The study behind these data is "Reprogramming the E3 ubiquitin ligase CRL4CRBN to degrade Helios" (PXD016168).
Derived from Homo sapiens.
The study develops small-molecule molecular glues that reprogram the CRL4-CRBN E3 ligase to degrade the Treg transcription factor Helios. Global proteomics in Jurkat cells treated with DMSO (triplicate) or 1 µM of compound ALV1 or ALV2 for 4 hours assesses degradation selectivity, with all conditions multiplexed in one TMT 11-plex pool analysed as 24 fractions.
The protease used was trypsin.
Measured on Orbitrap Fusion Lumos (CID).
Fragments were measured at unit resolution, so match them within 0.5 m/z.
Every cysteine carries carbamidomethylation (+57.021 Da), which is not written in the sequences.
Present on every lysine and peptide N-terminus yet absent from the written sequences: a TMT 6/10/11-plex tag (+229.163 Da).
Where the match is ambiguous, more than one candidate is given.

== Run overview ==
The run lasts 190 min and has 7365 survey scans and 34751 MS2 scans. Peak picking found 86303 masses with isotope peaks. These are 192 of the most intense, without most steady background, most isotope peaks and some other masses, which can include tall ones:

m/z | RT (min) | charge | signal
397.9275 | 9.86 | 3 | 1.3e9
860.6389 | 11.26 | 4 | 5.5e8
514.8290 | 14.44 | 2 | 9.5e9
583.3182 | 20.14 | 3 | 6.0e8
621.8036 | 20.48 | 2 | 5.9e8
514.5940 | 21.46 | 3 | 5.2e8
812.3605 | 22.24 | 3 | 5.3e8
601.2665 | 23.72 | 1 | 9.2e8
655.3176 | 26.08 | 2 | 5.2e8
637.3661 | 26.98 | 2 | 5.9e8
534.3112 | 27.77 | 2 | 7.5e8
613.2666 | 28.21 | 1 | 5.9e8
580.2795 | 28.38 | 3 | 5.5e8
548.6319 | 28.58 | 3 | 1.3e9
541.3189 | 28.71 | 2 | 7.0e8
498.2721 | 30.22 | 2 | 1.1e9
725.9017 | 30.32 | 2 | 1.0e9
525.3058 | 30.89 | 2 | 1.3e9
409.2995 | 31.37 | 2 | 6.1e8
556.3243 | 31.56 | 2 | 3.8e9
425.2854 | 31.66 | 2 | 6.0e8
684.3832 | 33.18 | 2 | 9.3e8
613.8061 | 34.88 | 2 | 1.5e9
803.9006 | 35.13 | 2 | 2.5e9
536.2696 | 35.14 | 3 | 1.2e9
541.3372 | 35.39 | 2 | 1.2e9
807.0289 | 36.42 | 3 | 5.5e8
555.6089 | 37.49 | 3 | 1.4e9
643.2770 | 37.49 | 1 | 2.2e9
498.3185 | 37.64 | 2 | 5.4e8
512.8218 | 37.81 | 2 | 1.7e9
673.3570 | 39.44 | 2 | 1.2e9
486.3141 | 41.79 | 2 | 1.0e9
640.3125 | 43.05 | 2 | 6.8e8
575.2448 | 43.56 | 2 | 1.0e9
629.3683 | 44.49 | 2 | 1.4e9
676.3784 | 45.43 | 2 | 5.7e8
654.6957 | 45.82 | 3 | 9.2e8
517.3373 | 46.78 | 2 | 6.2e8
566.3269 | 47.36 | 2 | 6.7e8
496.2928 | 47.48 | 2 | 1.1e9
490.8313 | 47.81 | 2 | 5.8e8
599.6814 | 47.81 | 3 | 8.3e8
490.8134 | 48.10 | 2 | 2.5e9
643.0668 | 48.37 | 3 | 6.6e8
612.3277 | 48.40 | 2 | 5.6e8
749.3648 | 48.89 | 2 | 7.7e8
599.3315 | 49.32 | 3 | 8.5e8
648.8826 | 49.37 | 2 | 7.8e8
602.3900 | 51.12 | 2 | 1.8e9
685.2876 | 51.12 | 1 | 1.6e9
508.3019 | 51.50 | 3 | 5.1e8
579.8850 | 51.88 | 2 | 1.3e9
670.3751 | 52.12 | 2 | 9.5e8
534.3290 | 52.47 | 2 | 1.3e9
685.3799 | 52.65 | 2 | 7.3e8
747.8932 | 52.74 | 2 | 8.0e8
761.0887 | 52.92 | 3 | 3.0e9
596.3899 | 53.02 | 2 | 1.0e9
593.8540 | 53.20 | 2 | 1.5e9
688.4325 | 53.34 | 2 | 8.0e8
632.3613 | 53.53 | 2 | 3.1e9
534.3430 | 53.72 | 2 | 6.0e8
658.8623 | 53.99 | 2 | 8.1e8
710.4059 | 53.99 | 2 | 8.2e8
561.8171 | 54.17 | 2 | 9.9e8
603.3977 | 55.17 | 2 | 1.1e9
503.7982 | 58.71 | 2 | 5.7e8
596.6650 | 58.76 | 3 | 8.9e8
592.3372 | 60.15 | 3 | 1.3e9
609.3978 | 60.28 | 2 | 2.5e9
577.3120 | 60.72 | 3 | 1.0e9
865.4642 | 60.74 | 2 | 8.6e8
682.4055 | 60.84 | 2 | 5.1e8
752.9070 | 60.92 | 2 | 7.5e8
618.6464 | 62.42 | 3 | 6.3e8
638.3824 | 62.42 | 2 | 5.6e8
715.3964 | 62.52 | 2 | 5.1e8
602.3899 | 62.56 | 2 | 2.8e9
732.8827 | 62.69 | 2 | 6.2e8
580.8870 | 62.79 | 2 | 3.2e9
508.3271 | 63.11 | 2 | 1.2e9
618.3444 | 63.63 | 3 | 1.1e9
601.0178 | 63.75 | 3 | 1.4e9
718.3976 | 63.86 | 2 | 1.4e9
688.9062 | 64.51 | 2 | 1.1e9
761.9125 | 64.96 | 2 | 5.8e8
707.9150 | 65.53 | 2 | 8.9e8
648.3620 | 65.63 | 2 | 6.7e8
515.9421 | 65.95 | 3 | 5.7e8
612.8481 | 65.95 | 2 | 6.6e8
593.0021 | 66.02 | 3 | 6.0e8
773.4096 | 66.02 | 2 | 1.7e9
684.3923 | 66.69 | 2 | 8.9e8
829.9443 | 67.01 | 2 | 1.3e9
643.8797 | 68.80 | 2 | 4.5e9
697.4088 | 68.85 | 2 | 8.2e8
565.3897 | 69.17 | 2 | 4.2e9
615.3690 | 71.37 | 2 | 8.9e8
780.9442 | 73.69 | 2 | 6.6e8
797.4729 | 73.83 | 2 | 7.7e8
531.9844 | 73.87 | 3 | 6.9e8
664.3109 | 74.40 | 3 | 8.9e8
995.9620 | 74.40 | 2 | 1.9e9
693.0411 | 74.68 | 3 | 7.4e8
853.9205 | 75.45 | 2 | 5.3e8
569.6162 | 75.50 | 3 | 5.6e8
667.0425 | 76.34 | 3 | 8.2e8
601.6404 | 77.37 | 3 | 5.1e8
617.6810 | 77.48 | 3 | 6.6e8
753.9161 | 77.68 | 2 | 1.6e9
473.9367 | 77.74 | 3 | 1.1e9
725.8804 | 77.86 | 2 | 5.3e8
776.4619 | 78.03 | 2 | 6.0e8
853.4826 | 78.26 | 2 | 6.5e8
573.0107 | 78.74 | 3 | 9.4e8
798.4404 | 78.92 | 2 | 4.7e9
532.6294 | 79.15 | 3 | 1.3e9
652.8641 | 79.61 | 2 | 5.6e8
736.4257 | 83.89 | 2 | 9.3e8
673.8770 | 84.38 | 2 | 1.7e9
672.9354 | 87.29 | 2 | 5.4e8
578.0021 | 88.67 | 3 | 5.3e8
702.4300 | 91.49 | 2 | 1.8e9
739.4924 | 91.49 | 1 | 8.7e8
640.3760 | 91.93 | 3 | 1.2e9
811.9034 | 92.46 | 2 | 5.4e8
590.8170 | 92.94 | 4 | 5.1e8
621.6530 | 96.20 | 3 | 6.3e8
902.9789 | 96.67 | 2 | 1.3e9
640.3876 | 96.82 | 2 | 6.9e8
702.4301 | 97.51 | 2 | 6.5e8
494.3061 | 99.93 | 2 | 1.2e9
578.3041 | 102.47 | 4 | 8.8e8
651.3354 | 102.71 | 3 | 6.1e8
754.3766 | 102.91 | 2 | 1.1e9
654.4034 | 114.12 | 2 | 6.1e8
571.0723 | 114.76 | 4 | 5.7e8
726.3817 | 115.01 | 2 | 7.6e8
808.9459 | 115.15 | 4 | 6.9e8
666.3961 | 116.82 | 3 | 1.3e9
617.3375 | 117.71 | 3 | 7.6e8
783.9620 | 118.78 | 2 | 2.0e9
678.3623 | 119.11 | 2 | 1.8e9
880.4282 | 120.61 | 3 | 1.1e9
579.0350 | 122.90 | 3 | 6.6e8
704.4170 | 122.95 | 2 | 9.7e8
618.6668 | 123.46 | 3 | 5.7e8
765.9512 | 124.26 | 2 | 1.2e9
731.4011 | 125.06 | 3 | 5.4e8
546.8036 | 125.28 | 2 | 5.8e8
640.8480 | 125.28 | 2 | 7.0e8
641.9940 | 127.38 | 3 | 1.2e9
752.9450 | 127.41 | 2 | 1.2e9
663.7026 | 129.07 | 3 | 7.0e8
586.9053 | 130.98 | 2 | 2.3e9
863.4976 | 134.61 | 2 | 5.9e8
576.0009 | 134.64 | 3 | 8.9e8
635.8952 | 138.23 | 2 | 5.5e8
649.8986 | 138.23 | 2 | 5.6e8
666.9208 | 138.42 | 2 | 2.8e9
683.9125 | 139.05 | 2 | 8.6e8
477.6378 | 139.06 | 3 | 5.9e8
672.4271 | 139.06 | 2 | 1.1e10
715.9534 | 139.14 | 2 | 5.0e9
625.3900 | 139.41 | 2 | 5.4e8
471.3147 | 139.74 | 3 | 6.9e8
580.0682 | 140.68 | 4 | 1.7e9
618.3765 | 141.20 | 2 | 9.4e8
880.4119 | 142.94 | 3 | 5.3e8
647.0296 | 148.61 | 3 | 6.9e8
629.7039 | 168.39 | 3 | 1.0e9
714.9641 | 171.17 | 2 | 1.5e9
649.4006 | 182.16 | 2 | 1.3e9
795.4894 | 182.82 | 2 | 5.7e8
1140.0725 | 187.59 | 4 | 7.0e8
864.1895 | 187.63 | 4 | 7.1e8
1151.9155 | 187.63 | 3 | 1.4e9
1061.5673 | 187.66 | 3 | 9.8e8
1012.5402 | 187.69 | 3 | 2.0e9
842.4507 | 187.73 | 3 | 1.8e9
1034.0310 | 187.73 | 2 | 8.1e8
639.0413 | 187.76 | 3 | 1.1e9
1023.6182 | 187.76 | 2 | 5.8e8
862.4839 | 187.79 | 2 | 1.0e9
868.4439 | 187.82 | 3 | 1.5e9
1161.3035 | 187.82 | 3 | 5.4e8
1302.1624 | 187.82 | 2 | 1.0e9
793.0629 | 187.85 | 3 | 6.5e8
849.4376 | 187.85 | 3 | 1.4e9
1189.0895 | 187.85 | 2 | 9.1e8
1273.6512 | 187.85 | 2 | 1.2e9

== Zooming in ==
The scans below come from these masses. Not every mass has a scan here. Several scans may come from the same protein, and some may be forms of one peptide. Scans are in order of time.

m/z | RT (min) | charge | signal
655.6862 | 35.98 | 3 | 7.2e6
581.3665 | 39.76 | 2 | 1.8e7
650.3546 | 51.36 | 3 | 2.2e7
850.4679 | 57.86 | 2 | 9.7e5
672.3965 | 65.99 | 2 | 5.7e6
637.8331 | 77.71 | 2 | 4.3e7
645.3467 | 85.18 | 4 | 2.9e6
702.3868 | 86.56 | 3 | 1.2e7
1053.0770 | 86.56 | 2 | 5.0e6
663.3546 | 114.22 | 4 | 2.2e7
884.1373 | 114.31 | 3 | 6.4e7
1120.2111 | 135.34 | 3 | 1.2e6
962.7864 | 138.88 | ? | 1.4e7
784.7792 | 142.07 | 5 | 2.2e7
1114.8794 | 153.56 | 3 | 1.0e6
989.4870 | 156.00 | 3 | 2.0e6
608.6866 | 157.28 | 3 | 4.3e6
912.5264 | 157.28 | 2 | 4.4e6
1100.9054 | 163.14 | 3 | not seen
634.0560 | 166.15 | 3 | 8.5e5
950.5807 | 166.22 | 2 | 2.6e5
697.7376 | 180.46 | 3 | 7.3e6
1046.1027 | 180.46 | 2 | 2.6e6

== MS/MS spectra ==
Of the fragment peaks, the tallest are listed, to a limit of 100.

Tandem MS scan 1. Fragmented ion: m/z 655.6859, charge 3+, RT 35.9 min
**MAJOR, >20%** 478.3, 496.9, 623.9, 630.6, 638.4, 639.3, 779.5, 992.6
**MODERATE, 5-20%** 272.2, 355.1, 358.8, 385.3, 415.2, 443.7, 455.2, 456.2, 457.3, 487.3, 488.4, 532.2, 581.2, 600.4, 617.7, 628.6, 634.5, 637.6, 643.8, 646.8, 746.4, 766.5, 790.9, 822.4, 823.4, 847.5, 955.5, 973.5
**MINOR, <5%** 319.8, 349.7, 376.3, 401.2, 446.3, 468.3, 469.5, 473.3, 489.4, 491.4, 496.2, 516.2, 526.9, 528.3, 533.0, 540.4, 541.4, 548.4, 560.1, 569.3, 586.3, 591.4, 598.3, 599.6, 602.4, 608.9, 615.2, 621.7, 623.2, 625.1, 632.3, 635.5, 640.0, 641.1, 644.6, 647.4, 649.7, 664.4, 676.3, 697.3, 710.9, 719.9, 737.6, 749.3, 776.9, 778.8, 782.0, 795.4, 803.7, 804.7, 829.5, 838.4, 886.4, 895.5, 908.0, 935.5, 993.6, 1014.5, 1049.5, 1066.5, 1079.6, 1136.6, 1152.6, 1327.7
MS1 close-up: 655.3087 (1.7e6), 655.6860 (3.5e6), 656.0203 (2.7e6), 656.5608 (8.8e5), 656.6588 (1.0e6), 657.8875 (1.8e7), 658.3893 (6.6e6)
Peaks accounted for:
- y_2 +PR, 272.2
- y_3 +I, 385.3
- y_6 +PGV, 638.4
- y_7 +Q, 766.5
- y_8 +E, 895.5
- y_9 +P, 992.6
- y_9^2, 496.9
- y_10 +S, 1079.6
- y_11 +G, 1136.6
- b_2 +TH, 468.3
- b_3 +T, 569.3
- b_5 +M(ox)L, 829.5
- b_6 +G, 886.4
- b_6^2, 443.7
- b_7 +S, 973.5
- b_7^2, 487.3
- b_9^2 +PE, 600.4
- b_10 +Q, 1327.7
- b_10^2, 664.4
- b_13^2 +PGV, 790.9
- b_14^2 +I, 847.5
- b_7-H2O, 955.5
- b_7-H2O^2, 478.3
- y_9 13C, 993.6
Call: THTM(ox)LGSPEQPGVIPR, probability 0.99

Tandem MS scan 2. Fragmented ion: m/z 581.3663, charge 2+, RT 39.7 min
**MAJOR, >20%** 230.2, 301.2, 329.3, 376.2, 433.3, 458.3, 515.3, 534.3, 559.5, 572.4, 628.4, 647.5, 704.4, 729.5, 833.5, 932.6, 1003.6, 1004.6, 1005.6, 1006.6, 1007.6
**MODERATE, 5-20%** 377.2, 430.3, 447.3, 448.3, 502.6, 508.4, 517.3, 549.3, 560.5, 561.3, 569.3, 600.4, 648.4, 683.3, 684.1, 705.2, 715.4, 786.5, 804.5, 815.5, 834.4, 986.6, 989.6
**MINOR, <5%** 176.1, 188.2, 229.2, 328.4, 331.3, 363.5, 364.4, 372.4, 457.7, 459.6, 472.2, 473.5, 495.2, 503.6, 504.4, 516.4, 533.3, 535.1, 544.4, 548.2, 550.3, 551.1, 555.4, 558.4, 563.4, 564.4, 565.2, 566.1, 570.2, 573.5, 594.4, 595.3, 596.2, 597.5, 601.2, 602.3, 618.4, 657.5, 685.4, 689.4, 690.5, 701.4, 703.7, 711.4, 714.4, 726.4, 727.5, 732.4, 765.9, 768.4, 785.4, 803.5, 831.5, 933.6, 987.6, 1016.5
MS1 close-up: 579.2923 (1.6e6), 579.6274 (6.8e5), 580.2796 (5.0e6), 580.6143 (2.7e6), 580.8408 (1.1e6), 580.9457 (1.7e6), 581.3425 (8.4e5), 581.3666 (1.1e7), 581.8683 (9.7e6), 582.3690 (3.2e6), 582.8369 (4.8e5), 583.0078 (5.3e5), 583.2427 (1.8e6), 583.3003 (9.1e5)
Peaks accounted for:
- y_1 +K, 376.2
- y_2 +G, 433.3
- y_3 +T, 534.3
- y_4 +I, 647.5
- y_5 +G, 704.4
- y_6 +E, 833.5
- b_1 +V, 329.3
- b_2 +E, 458.3
- b_3 +G, 515.3
- b_4 +I, 628.4
- b_5 +T, 729.5
- b_6 +G, 786.5
- y_6-H2O, 815.5
- b_5-H2O, 711.4
- b_6-H2O, 768.4
- a_1, 301.2
- a_2, 430.3
- a_4, 600.4
- parent-H2O^2, 572.4
- y_1 13C, 377.2
- y_6 13C, 834.4
Call: VEGITGK, probability 0.99

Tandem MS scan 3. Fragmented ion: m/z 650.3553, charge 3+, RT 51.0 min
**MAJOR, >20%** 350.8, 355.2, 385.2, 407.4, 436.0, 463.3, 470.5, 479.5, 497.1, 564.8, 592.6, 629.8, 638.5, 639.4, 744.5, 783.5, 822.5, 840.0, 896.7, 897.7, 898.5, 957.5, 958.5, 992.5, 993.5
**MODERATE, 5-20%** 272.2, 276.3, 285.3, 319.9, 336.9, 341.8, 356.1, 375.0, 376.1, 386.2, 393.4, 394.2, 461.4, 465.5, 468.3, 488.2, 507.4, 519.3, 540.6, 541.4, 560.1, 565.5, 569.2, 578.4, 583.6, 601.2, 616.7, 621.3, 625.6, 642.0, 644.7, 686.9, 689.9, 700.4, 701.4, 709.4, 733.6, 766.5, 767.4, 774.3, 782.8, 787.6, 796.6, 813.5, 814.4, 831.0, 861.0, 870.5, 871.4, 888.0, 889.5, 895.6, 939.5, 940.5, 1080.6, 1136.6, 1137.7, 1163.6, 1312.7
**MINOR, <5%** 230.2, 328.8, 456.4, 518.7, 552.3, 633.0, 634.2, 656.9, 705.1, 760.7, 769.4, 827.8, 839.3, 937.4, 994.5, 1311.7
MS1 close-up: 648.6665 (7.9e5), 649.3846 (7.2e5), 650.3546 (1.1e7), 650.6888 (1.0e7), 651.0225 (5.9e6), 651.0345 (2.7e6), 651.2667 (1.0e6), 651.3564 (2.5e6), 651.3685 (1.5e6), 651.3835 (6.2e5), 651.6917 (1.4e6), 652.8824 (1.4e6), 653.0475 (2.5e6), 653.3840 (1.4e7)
Against scan 1, the neutral mass is about 15.99 Da lighter. The peaks in common include that scan's y_2, y_3, y_6, y_7, y_8, y_9, y_9^2 and y_11. Shifted by that mass, divided by the ion's charge: that scan's b_5 to 813.5, b_6 to 870.5, b_6^2 to 436.0, b_7 to 957.5, b_7^2 to 479.5.
Peaks accounted for:
- y_2 +PR, 272.2
- y_3 +I, 385.2
- y_6 +PGV, 638.5
- y_6^2, 319.9
- y_7 +Q, 766.5
- y_8 +E, 895.6
- y_9 +P, 992.5
- y_9^2, 497.1
- y_11 +GS, 1136.6
- y_12^2 +L, 625.6
- b_2 +TH, 468.3
- b_3^2 +T, 285.3
- b_4 +M, 700.4
- b_4^2, 350.8
- b_5 +L, 813.5
- b_5^2, 407.4
- b_6 +G, 870.5
- b_6^2, 436.0
- b_7 +S, 957.5
- b_7^2, 479.5
- b_9^2 +PE, 592.6
- b_10 +Q, 1311.7
- b_11^2 +P, 705.1
- b_13^2 +GV, 782.8
- b_15^2 +IP, 888.0
- y_6-NH3, 621.3
- b_7-H2O, 939.5
- b_9-H2O^2, 583.6
- y_10^2 or y_15^3, 540.6
- b_3 or y_11^2, 569.2
- parent-H2O^3, 644.7
- y_3 13C, 386.2
- y_6 13C, 639.4
- y_7 13C, 767.4
- b_5 13C, 814.4
Call: THTMLGSPEQPGVIPR, probability 0.99

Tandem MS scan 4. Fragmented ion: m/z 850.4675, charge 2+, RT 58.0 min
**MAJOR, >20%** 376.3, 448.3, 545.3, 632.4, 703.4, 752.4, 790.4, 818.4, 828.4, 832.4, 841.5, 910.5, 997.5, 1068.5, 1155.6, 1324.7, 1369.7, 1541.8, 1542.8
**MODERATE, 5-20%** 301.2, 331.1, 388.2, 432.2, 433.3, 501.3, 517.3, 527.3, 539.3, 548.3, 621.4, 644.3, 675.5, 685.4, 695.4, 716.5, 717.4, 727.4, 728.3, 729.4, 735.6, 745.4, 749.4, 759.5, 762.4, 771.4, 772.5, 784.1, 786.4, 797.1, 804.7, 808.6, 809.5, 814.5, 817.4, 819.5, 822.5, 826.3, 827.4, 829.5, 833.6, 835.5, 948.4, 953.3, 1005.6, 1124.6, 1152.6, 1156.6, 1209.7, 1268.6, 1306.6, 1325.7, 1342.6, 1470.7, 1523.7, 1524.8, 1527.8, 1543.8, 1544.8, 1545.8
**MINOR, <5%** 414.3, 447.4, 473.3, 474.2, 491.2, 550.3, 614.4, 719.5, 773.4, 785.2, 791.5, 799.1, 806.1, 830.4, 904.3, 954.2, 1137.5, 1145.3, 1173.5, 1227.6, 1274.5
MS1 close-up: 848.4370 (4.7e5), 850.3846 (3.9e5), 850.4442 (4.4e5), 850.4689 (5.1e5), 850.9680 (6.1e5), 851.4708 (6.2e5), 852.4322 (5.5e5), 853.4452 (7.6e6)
Peaks accounted for:
- y_1 +K, 376.3
- y_2 +D, 491.2
- y_3 +G, 548.3
- y_4 +F, 695.4
- y_5 +G, 752.4
- y_7 +GT, 910.5
- y_8 +S, 997.5
- y_9 +A, 1068.5
- y_10 +S, 1155.6
- y_11 +L, 1268.6
- y_12 +T, 1369.7
- b_1 +T, 331.1
- b_2 +T, 432.2
- b_3 +L, 545.3
- b_4 +S, 632.4
- b_5 +A, 703.4
- b_6 +S, 790.4
- b_8 +GT, 948.4
- b_9 +G, 1005.6
- b_10 +F, 1152.6
- b_11 +G, 1209.7
- b_12 +D, 1324.7
- y_2-H2O, 473.3
- y_2-NH3, 474.2
- y_6-H2O, 835.5
- y_10-H2O, 1137.5
- b_2-H2O, 414.3
- b_3-H2O, 527.3
- b_4-H2O, 614.4
- b_5-H2O, 685.4
- b_6-H2O, 772.5
- b_12-H2O, 1306.6
- a_3, 517.3
- a_5, 675.5
- a_6, 762.4
- a_10, 1124.6
- parent-H2O^2, 841.5
- b_2 13C, 433.3
- b_6-H2O 13C, 773.4
- b_6 13C, 791.5
- y_10 13C, 1156.6
- b_12 13C, 1325.7
Call: TTLSASGTGFGDK, probability 0.99

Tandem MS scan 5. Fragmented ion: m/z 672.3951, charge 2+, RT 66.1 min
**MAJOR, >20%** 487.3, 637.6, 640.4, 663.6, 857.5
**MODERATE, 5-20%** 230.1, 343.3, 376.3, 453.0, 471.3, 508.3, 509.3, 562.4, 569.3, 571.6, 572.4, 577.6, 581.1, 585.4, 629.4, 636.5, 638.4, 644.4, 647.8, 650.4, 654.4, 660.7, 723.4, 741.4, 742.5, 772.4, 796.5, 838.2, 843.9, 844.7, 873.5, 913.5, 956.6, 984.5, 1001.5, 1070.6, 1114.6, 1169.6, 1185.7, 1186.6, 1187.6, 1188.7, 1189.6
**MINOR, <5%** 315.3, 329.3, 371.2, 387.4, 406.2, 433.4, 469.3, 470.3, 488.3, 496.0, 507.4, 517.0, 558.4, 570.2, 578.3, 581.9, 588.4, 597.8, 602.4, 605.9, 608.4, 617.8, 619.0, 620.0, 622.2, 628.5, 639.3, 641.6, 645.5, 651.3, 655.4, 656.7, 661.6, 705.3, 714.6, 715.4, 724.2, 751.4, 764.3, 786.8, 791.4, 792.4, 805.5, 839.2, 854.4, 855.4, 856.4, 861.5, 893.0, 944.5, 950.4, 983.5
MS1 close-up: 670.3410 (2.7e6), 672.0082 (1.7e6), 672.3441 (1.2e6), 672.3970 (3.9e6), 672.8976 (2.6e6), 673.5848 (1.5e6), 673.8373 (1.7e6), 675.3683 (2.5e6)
Peaks accounted for:
- y_4, 487.3
- y_5 +D, 602.4
- y_6 +L, 715.4
- y_7 +G, 772.4
- y_8 +T, 873.5
- y_9 +Q, 1001.5
- b_1 +L, 343.3
- b_2 +Q, 471.3
- b_3 +T, 572.4
- b_4 +G, 629.4
- b_5 +L, 742.5
- b_6 +D, 857.5
- b_7 +V, 956.6
- b_8 +N, 1070.6
- b_9 +V, 1169.6
- y_3-NH3, 371.2
- y_4-H2O, 469.3
- y_4-NH3, 470.3
- y_8-H2O, 855.4
- y_9-NH3, 984.5
- a_1, 315.3
- parent-H2O^2, 663.6
- y_4 13C, 488.3
Call: LQTGLDVNVR, probability 0.99

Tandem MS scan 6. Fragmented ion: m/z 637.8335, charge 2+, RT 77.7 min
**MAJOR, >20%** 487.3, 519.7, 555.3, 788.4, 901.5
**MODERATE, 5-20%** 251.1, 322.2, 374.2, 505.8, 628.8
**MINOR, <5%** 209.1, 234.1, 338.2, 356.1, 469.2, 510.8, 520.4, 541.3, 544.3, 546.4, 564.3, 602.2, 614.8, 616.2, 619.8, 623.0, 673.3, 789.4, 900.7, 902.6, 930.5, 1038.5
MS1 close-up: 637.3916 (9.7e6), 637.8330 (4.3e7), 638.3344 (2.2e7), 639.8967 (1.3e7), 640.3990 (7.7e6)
Peaks accounted for:
- y_3 +HAF, 374.2
- y_4 +I, 487.3
- y_5 +D, 602.2
- b_3 +NSI, 544.3
- b_4 +E, 673.3
- b_5 +D, 788.4
- b_6 +I, 901.5
- b_7 +H, 1038.5
- b_7^2, 519.7
- b_8^2 +A, 555.3
- b_7-H2O^2, 510.8
- parent-H2O^2, 628.8
- b_5 13C, 789.4
- b_6 13C, 902.6
Call: NSIEDIHAF, probability 0.99

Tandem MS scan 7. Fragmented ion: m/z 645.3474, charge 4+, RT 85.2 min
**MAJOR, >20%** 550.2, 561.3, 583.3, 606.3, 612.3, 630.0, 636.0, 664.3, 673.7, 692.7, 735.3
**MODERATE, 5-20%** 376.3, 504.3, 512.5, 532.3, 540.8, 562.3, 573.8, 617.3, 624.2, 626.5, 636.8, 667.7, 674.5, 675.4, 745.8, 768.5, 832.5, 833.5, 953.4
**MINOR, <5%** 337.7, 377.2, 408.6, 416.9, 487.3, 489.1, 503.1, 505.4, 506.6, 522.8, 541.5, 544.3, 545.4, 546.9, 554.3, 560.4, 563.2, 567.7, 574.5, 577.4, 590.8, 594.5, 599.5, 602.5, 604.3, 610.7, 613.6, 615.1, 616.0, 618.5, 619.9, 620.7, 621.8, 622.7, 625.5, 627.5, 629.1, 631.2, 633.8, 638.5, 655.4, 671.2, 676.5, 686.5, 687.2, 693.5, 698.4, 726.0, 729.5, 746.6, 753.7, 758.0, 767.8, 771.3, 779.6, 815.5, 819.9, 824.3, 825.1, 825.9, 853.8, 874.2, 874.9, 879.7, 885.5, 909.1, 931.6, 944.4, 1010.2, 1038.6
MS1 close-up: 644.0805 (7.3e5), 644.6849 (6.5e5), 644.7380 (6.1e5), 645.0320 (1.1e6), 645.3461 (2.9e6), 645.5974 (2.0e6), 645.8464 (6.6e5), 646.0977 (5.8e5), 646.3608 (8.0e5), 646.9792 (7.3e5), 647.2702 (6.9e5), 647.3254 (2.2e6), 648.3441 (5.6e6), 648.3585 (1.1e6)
Peaks accounted for:
- y_1 +K, 376.3
- y_2 +Q, 504.3
- y_3 +G, 561.3
- y_4 +I, 674.5
- y_6 +SA, 832.5
- y_7 +V, 931.6
- y_10^2 +GHL, 619.9
- b_6, 768.5
- b_12^3, 512.5
- b_13^3 +L, 550.2
- b_14^3 +V, 583.3
- b_15^3 +S, 612.3
- b_16^3 +A, 636.0
- b_17^3 +I, 673.7
- b_18^3 +G, 692.7
- b_19^3 +Q, 735.3
- b_16^2 or y_15-H2O^2, 953.4
- y_1 13C, 377.2
- y_2 13C, 505.4
- y_3 13C, 562.3
- y_4 13C, 675.4
- y_6 13C, 833.5
Call: GPVTALCHCN(deam)GHLVSAIGQK, probability 0.95

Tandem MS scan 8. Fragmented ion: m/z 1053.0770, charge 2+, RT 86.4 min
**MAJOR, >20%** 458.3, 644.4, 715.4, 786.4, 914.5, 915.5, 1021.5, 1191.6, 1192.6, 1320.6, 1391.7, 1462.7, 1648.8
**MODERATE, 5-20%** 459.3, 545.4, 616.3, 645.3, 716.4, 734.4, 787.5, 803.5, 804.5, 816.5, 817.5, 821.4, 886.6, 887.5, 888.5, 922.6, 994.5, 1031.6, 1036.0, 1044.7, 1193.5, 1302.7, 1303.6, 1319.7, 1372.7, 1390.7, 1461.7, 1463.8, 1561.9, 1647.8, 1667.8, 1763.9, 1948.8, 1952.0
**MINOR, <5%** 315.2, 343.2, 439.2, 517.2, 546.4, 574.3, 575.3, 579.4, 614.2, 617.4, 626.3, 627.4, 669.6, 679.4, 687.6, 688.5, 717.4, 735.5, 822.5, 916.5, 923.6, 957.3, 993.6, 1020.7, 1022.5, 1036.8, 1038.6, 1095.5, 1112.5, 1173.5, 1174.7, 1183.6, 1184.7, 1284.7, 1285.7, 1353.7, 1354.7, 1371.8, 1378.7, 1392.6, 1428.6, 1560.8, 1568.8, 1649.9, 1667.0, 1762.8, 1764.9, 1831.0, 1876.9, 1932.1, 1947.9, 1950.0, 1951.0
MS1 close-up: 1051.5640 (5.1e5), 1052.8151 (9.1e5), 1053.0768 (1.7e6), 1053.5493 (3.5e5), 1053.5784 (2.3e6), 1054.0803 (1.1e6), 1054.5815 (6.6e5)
Peaks accounted for:
- y_3 +YTR, 439.2
- y_6 +PVV, 734.4
- y_7 +S, 821.4
- y_8 +T, 922.6
- y_11 +PTA, 1191.6
- y_12 +Q, 1319.7
- y_13 +A, 1390.7
- y_14 +A, 1461.7
- y_15 +V, 1560.8
- y_16 +S, 1647.8
- b_1 +I, 343.2
- b_2 +D, 458.3
- b_3 +S, 545.4
- b_4 +V, 644.4
- b_5 +A, 715.4
- b_6 +A, 786.4
- b_7 +Q, 914.5
- b_9 +PT, 1112.5
- b_10 +A, 1183.6
- b_11 +T, 1284.7
- b_12 +S, 1371.8
- b_15 +PVV, 1667.0
- y_7-H2O, 803.5
- y_11-H2O, 1173.5
- y_12-NH3, 1302.7
- y_13-H2O, 1372.7
- b_4-H2O, 626.3
- b_8-NH3, 994.5
- b_9-NH3, 1095.5
- b_12-H2O, 1353.7
- b_12-NH3, 1354.7
- b_15-H2O, 1648.8
- a_1, 315.2
- a_3, 517.2
- a_4, 616.3
- a_7, 886.6
- b_2 13C, 459.3
- b_3 13C, 546.4
- b_4 13C, 645.3
- y_6 13C, 735.5
- b_6 13C, 787.5
- b_7 13C, 915.5
Call: IDSVAAQPTATSPVVYTR, probability 0.99

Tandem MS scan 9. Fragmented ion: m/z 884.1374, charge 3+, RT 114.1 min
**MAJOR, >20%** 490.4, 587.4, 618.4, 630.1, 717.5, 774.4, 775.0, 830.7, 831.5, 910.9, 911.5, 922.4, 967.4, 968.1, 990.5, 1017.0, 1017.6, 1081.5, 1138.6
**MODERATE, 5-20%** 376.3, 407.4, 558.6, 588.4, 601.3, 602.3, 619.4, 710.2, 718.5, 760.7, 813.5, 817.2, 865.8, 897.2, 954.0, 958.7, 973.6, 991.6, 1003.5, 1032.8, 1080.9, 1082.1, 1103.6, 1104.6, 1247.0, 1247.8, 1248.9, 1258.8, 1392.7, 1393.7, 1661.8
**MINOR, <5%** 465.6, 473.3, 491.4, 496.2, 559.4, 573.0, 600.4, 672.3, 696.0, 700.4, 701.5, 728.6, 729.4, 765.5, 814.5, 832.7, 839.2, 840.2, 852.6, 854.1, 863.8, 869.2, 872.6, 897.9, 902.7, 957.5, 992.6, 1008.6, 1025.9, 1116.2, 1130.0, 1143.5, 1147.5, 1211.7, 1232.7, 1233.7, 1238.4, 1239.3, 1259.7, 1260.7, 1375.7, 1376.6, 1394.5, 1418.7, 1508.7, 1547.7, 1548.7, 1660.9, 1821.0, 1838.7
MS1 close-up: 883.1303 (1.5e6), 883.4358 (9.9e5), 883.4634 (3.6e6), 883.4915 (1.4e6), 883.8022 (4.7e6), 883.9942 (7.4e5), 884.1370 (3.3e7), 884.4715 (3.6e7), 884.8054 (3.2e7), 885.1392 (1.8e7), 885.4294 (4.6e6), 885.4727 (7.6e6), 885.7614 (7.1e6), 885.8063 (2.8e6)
Peaks accounted for:
- y_1 +K, 376.3
- y_2 +N, 490.4
- y_3 +Q, 618.4
- y_4 +V, 717.5
- y_6 +CL, 990.5
- y_7 +L, 1103.6
- y_8 +E, 1232.7
- y_9 +C, 1392.7
- y_15^2, 1032.8
- b_1 +K, 587.4
- b_5, 957.5
- b_7^2 +WD, 630.1
- b_8 +C, 1418.7
- b_8^2, 710.2
- b_9 +E, 1547.7
- b_9^2, 774.4
- b_10 +L, 1660.9
- b_11 +C, 1821.0
- b_12^2 +L, 967.4
- b_13^2 +V, 1017.0
- b_14^2 +Q, 1081.5
- y_2-NH3, 473.3
- y_3-H2O, 600.4
- y_3-NH3, 601.3
- y_4-NH3, 700.4
- y_6-NH3, 973.6
- y_9-NH3, 1375.7
- b_4-H2O, 852.6
- b_10^2 or y_5, 830.7
- y_2 13C, 491.4
- b_1 13C, 588.4
- y_3-NH3 13C, 602.3
- y_3 13C, 619.4
- y_4-NH3 13C, 701.5
- y_4 13C, 718.5
- y_6 13C, 991.6
- y_8 13C, 1233.7
- y_9-NH3 13C, 1376.6
- y_9 13C, 1393.7
- b_9 13C, 1548.7
Call: KPEGSWDCELCLVQNK, probability 0.99

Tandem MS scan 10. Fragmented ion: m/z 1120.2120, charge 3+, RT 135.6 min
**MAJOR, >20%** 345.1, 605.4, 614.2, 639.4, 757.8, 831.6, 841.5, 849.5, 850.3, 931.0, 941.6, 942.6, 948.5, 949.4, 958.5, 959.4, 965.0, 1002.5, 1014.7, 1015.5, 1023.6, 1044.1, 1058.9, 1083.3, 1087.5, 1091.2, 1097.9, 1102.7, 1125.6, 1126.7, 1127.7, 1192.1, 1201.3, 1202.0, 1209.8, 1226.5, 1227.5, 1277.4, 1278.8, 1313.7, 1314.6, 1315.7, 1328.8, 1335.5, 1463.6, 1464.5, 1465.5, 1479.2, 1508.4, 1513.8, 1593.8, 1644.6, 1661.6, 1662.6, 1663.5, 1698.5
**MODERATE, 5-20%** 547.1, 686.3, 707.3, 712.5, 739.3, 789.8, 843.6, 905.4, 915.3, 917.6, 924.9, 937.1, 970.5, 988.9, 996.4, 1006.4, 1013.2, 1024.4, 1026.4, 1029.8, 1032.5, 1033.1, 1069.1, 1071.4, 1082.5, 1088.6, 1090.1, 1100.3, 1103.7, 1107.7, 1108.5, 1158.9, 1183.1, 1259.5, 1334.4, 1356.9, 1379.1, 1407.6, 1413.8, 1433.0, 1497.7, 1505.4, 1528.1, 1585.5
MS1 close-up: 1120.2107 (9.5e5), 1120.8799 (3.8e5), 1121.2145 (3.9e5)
Peaks accounted for:
- y_6, 686.3
- y_9 +PSA, 941.6
- y_11 +PS, 1125.6
- y_12 +T, 1226.5
- y_13 +S, 1313.7
- y_15 +TV, 1513.8
- y_15^2, 757.8
- y_17^2 +PS, 849.5
- y_19^2 +PT, 948.5
- y_20^2 +E, 1013.2
- y_24^2, 1201.3
- b_7, 958.5
- b_12, 1463.6
- b_14 +PT, 1661.6
- b_18^2, 1023.6
- b_22^2, 1209.8
- b_17-H2O^2, 965.0
- b_18-H2O^2, 1014.7
- y_3 or b_1, 345.1
- b_20-H2O^2 or y_11-NH3, 1108.5
- y_9 13C, 942.6
- b_7 13C, 959.4
- b_14 13C, 1662.6
Call: DPSSNDIN(deam)GGM(ox)EPTPSTVSTPSPSADLLGLR, probability 0.70; DPSSN(deam)DINGGM(ox)EPTPSTVSTPSPSADLLGLR, probability 0.05
These differ only in where the modification sits.

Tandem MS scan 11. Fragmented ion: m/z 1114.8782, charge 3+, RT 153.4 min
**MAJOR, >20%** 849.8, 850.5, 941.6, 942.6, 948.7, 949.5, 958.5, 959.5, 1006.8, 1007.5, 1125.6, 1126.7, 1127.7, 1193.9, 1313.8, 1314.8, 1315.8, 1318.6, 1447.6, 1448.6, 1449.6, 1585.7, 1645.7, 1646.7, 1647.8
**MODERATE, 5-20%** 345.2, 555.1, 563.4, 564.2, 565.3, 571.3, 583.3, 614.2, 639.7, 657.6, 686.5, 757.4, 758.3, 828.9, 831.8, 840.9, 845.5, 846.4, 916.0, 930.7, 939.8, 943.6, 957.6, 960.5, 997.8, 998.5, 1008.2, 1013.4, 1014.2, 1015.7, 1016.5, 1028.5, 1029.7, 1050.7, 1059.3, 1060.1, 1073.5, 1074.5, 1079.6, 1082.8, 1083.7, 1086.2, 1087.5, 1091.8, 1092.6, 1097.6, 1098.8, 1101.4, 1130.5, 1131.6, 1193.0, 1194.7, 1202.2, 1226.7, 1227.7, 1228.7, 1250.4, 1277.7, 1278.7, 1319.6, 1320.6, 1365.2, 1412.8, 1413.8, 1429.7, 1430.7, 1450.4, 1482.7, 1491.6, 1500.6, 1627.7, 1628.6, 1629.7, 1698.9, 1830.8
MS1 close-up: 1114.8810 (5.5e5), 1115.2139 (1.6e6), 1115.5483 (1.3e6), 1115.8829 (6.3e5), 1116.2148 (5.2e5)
Peaks accounted for:
- y_5, 571.3
- y_6 +D, 686.5
- y_9 +PSA, 941.6
- y_10 +S, 1028.5
- y_11 +P, 1125.6
- y_11^2, 563.4
- y_12 +T, 1226.7
- y_12^2, 614.2
- y_13 +S, 1313.8
- y_13^2, 657.6
- y_14 +V, 1412.8
- y_17^2 +PST, 849.8
- y_19^2 +PT, 948.7
- y_20^2 +E, 1013.4
- b_6, 845.5
- b_7 +I, 958.5
- b_8 +N(deam), 1073.5
- b_9 +G, 1130.5
- b_11 +GM, 1318.6
- b_12 +E, 1447.6
- b_14 +PT, 1645.7
- b_18^2, 1015.7
- b_19^2 +S, 1059.3
- b_12-NH3, 1430.7
- b_14-H2O, 1627.7
- b_18-H2O^2, 1006.8
- b_1 or y_3, 345.2
- b_7 13C, 959.5
- b_9 13C, 1131.6
- y_12 13C, 1227.7
- y_13 13C, 1314.8
- b_11 13C, 1319.6
- b_12 13C, 1448.6
Call: DPSSNDIN(deam)GGMEPTPSTVSTPSPSADLLGLR, probability 0.65; DPSSN(deam)DINGGMEPTPSTVSTPSPSADLLGLR, probability 0.20
These differ only in where the modification sits.

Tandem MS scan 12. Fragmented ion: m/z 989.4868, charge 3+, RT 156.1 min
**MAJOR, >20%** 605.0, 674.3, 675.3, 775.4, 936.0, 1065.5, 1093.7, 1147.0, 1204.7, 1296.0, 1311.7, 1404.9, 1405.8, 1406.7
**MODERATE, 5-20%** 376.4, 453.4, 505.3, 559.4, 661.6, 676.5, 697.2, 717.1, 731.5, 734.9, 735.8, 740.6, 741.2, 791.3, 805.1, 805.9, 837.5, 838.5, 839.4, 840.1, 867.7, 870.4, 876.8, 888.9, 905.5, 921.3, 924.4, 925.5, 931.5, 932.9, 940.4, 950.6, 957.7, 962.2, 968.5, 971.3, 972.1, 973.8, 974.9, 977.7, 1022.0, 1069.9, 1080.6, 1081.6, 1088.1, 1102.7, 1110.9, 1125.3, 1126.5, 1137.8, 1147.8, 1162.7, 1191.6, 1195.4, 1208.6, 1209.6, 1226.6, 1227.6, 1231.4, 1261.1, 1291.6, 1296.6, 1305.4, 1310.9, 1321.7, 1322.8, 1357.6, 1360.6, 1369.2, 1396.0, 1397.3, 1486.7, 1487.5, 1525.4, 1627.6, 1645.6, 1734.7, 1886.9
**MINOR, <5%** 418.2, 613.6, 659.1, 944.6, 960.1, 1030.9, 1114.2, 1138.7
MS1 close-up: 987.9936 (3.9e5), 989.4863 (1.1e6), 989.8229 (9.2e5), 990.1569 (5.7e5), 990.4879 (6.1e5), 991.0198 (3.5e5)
Peaks accounted for: none made
Call: not identified

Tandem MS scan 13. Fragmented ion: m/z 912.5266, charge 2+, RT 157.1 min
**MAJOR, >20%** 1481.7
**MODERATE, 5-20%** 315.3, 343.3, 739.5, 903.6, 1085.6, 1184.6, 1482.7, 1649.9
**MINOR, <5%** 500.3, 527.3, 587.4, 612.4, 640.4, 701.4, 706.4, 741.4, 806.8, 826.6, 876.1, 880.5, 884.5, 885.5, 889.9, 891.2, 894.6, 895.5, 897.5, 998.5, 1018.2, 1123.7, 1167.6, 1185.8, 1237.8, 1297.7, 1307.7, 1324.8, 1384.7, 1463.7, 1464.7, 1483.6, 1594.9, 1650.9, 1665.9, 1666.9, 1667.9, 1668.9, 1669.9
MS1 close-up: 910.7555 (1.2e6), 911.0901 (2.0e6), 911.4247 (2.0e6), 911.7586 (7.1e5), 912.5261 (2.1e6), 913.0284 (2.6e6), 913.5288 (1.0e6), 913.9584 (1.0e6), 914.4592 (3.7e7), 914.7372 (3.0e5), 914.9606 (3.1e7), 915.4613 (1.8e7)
Peaks accounted for:
- y_4, 500.3
- y_5 +S, 587.4
- y_6 +N, 701.4
- y_9 +SPL, 998.5
- y_10 +S, 1085.6
- y_11 +V, 1184.6
- y_12 +I, 1297.7
- y_14 +PS, 1481.7
- y_14^2, 741.4
- b_1 +I, 343.3
- b_3 +PS, 527.3
- b_4 +I, 640.4
- b_5 +V, 739.5
- b_6 +S, 826.6
- b_9 +SPL, 1123.7
- b_10 +N, 1237.8
- b_11 +S, 1324.8
- b_14 +PLD, 1649.9
- y_8-NH3, 894.6
- y_14-H2O, 1463.7
- b_11-NH3, 1307.7
- a_1, 315.3
- parent-H2O^2, 903.6
- y_11 13C, 1185.8
- y_14-H2O 13C, 1464.7
- y_14 13C, 1482.7
- b_14 13C, 1650.9
Call: IPSIVSSPLNSPLDR, probability 0.99

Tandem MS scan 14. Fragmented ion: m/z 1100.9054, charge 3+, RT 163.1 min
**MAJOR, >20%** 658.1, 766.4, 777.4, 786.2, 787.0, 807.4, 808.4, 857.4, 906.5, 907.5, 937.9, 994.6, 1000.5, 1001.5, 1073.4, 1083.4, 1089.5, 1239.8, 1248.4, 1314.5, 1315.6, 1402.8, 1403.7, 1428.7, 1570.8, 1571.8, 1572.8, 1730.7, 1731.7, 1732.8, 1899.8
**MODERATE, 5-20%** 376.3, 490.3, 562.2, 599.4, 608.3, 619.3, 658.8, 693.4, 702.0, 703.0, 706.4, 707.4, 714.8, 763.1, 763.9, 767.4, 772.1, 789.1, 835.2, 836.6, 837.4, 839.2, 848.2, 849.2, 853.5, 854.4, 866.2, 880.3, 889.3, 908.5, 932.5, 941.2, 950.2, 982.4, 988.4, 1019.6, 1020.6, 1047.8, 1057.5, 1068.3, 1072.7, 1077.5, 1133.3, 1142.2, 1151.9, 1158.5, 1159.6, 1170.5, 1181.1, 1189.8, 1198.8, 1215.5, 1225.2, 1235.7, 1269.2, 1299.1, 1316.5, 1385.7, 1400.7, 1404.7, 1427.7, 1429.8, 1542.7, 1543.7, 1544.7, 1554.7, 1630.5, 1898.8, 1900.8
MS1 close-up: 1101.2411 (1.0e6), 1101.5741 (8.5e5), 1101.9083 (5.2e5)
Peaks accounted for:
- y_1 +K, 376.3
- y_2 +N, 490.3
- y_4 +SE, 706.4
- y_5 +T, 807.4
- y_6 +V, 906.5
- y_7 +I, 1019.6
- y_11, 1402.8
- y_11^2, 702.0
- y_13 +PA, 1570.8
- y_13^2, 786.2
- y_14^2 +T, 836.6
- y_15^2 +S, 880.3
- y_16^2 +N(deam), 937.9
- b_4, 562.2
- b_6 +GF, 766.4
- b_7 +S, 853.5
- b_8 +F, 1000.5
- b_9 +G, 1057.5
- b_10 +T, 1158.5
- b_11 +G, 1215.5
- b_12 +V, 1314.5
- b_13 +I, 1427.7
- b_14 +N(deam), 1542.7
- b_14^2, 772.1
- b_16 +ST, 1730.7
- b_16^2, 866.2
- b_18 +PA, 1898.8
- b_18^2, 950.2
- y_11-NH3, 1385.7
- b_8-H2O, 982.4
- y_3 or b_5, 619.3
- b_6 13C, 767.4
- y_5 13C, 808.4
- y_6 13C, 907.5
- b_10 13C, 1159.6
- b_12 13C, 1315.6
Call: SSSAGFSFGTGVIN(deam)STPAPANTIVTSENK, probability 0.85

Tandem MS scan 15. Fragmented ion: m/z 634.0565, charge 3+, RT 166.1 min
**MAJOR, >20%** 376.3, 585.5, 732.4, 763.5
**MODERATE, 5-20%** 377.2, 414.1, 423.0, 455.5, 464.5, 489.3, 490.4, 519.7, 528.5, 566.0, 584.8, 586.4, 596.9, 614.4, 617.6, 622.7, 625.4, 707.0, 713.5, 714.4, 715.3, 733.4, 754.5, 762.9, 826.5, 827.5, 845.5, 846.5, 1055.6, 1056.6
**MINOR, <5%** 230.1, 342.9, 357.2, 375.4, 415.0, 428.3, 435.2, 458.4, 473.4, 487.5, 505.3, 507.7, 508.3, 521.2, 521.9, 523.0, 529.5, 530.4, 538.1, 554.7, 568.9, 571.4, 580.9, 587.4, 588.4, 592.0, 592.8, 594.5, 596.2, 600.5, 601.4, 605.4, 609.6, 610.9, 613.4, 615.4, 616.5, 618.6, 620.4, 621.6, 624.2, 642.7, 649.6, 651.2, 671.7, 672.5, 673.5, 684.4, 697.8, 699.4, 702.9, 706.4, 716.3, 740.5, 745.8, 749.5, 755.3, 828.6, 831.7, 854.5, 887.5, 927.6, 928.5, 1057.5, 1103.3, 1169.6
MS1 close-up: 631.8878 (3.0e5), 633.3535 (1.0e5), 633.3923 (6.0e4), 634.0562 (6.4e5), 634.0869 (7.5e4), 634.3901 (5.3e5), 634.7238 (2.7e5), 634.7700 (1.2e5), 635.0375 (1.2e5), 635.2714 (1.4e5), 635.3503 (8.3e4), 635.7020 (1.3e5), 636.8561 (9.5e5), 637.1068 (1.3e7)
Peaks accounted for:
- y_1 +K, 376.3
- y_2 +I, 489.3
- y_3 +Q, 617.6
- y_4 +D, 732.4
- y_5 +I, 845.5
- b_2 +VV, 428.3
- b_4 +N(deam)A, 614.4
- b_5 +V, 713.5
- b_6 +L, 826.5
- b_7 +T, 927.6
- b_7^2, 464.5
- b_8 +Q, 1055.6
- b_8^2, 528.5
- b_9^2 +I, 584.8
- b_12^2 +DQI, 762.9
- y_5-H2O, 827.5
- b_7-H2O^2, 455.5
- y_1 13C, 377.2
- b_4 13C, 615.4
- y_3 13C, 618.6
- y_4 13C, 733.4
- y_5 13C, 846.5
Call: VVN(deam)AVLTQIDQIK, probability 0.95

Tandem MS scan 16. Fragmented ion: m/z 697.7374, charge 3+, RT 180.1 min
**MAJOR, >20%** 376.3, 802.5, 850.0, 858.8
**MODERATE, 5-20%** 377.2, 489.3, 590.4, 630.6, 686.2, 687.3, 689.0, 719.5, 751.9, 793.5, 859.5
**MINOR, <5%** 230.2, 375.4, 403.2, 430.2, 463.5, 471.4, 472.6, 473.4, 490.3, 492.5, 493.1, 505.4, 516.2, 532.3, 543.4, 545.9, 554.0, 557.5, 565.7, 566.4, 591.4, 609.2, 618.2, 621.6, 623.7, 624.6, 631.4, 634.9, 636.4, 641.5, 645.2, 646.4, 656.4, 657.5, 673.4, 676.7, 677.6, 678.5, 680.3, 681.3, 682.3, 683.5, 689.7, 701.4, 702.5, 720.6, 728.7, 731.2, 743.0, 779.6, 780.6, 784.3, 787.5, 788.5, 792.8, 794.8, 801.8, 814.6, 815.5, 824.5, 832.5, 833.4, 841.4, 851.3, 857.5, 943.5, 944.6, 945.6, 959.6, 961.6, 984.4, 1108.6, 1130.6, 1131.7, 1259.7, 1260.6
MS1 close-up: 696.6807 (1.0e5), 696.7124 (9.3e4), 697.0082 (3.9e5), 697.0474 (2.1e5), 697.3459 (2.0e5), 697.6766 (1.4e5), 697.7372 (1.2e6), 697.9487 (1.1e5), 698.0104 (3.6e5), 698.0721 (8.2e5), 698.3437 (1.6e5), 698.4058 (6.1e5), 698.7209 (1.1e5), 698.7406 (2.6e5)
Peaks accounted for:
- y_1 +K, 376.3
- y_2 +L, 489.3
- y_3 +T, 590.4
- y_4 +E, 719.5
- b_4, 657.5
- b_6 +SL, 857.5
- b_10, 1259.7
- b_10^2, 630.6
- b_11^2 +L, 687.3
- b_13^2 +ET, 801.8
- b_14^2 +L, 858.8
- y_4-H2O, 701.4
- b_13-H2O^2, 792.8
- y_1 13C, 377.2
- y_2 13C, 490.3
- y_3 13C, 591.4
- y_4-H2O 13C, 702.5
- y_4 13C, 720.6
Call: SILNSLSGEELETLK, probability 0.99

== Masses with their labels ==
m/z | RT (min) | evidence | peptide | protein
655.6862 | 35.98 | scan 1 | THTM(ox)LGSPEQPGVIPR | KIF22
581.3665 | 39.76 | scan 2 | VEGITGK | KIF22
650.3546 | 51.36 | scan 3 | THTMLGSPEQPGVIPR | KIF22
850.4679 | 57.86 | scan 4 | TTLSASGTGFGDK | NUP153
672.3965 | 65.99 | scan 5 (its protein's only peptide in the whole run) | LQTGLDVNVR | MINDY2 (rests on one peptide)
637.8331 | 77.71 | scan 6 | NSIEDIHAF | FAM114A2
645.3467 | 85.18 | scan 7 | GPVTALCHCN(deam)GHLVSAIGQK | CPSF1
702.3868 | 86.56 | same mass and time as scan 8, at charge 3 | IDSVAAQPTATSPVVYTR | NUP153
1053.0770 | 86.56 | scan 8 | IDSVAAQPTATSPVVYTR | NUP153
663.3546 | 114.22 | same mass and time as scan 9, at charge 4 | KPEGSWDCELCLVQNK | NUP153
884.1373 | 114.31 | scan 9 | KPEGSWDCELCLVQNK | NUP153
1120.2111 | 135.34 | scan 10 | DPSSNDIN(deam)GGM(ox)EPTPSTVSTPSPSADLLGLR (uncertain) | AP2A1, if the peptide is right
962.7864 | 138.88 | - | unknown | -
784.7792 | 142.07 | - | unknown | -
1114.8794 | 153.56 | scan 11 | DPSSNDIN(deam)GGMEPTPSTVSTPSPSADLLGLR (site uncertain) | AP2A1
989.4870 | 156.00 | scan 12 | unknown | -
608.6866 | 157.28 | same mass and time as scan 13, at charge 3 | IPSIVSSPLNSPLDR | NUP153
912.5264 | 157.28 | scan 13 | IPSIVSSPLNSPLDR | NUP153
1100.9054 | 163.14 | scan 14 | SSSAGFSFGTGVIN(deam)STPAPANTIVTSENK | NUP153
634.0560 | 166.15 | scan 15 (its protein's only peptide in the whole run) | VVN(deam)AVLTQIDQIK | TRIP13 (rests on one peptide)
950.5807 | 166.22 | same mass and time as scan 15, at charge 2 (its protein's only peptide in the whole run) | VVN(deam)AVLTQIDQIK | TRIP13 (rests on one peptide)
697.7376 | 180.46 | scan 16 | SILNSLSGEELETLK | FAM114A2
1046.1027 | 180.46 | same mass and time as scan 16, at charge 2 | SILNSLSGEELETLK | FAM114A2

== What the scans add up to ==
- Scans 1, 2 and 3: 2 peptides of Kinesin-like protein KIF22 (KIF22, Q14807). These scans cover residues 134-149 and 637-643 of its 665 residues.
- Scans 4, 8, 9, 13 and 14: 5 peptides of Nuclear pore complex protein Nup153 (NUP153, P49790). These scans cover residues 328-342, 622-639, 706-718, 850-865 and 1017-1045 of its 1475 residues.
- Scans 6 and 16: 2 peptides of Protein FAM114A2 (FAM114A2, Q9NRY5). These scans cover residues 266-280 and 369-377 of its 505 residues.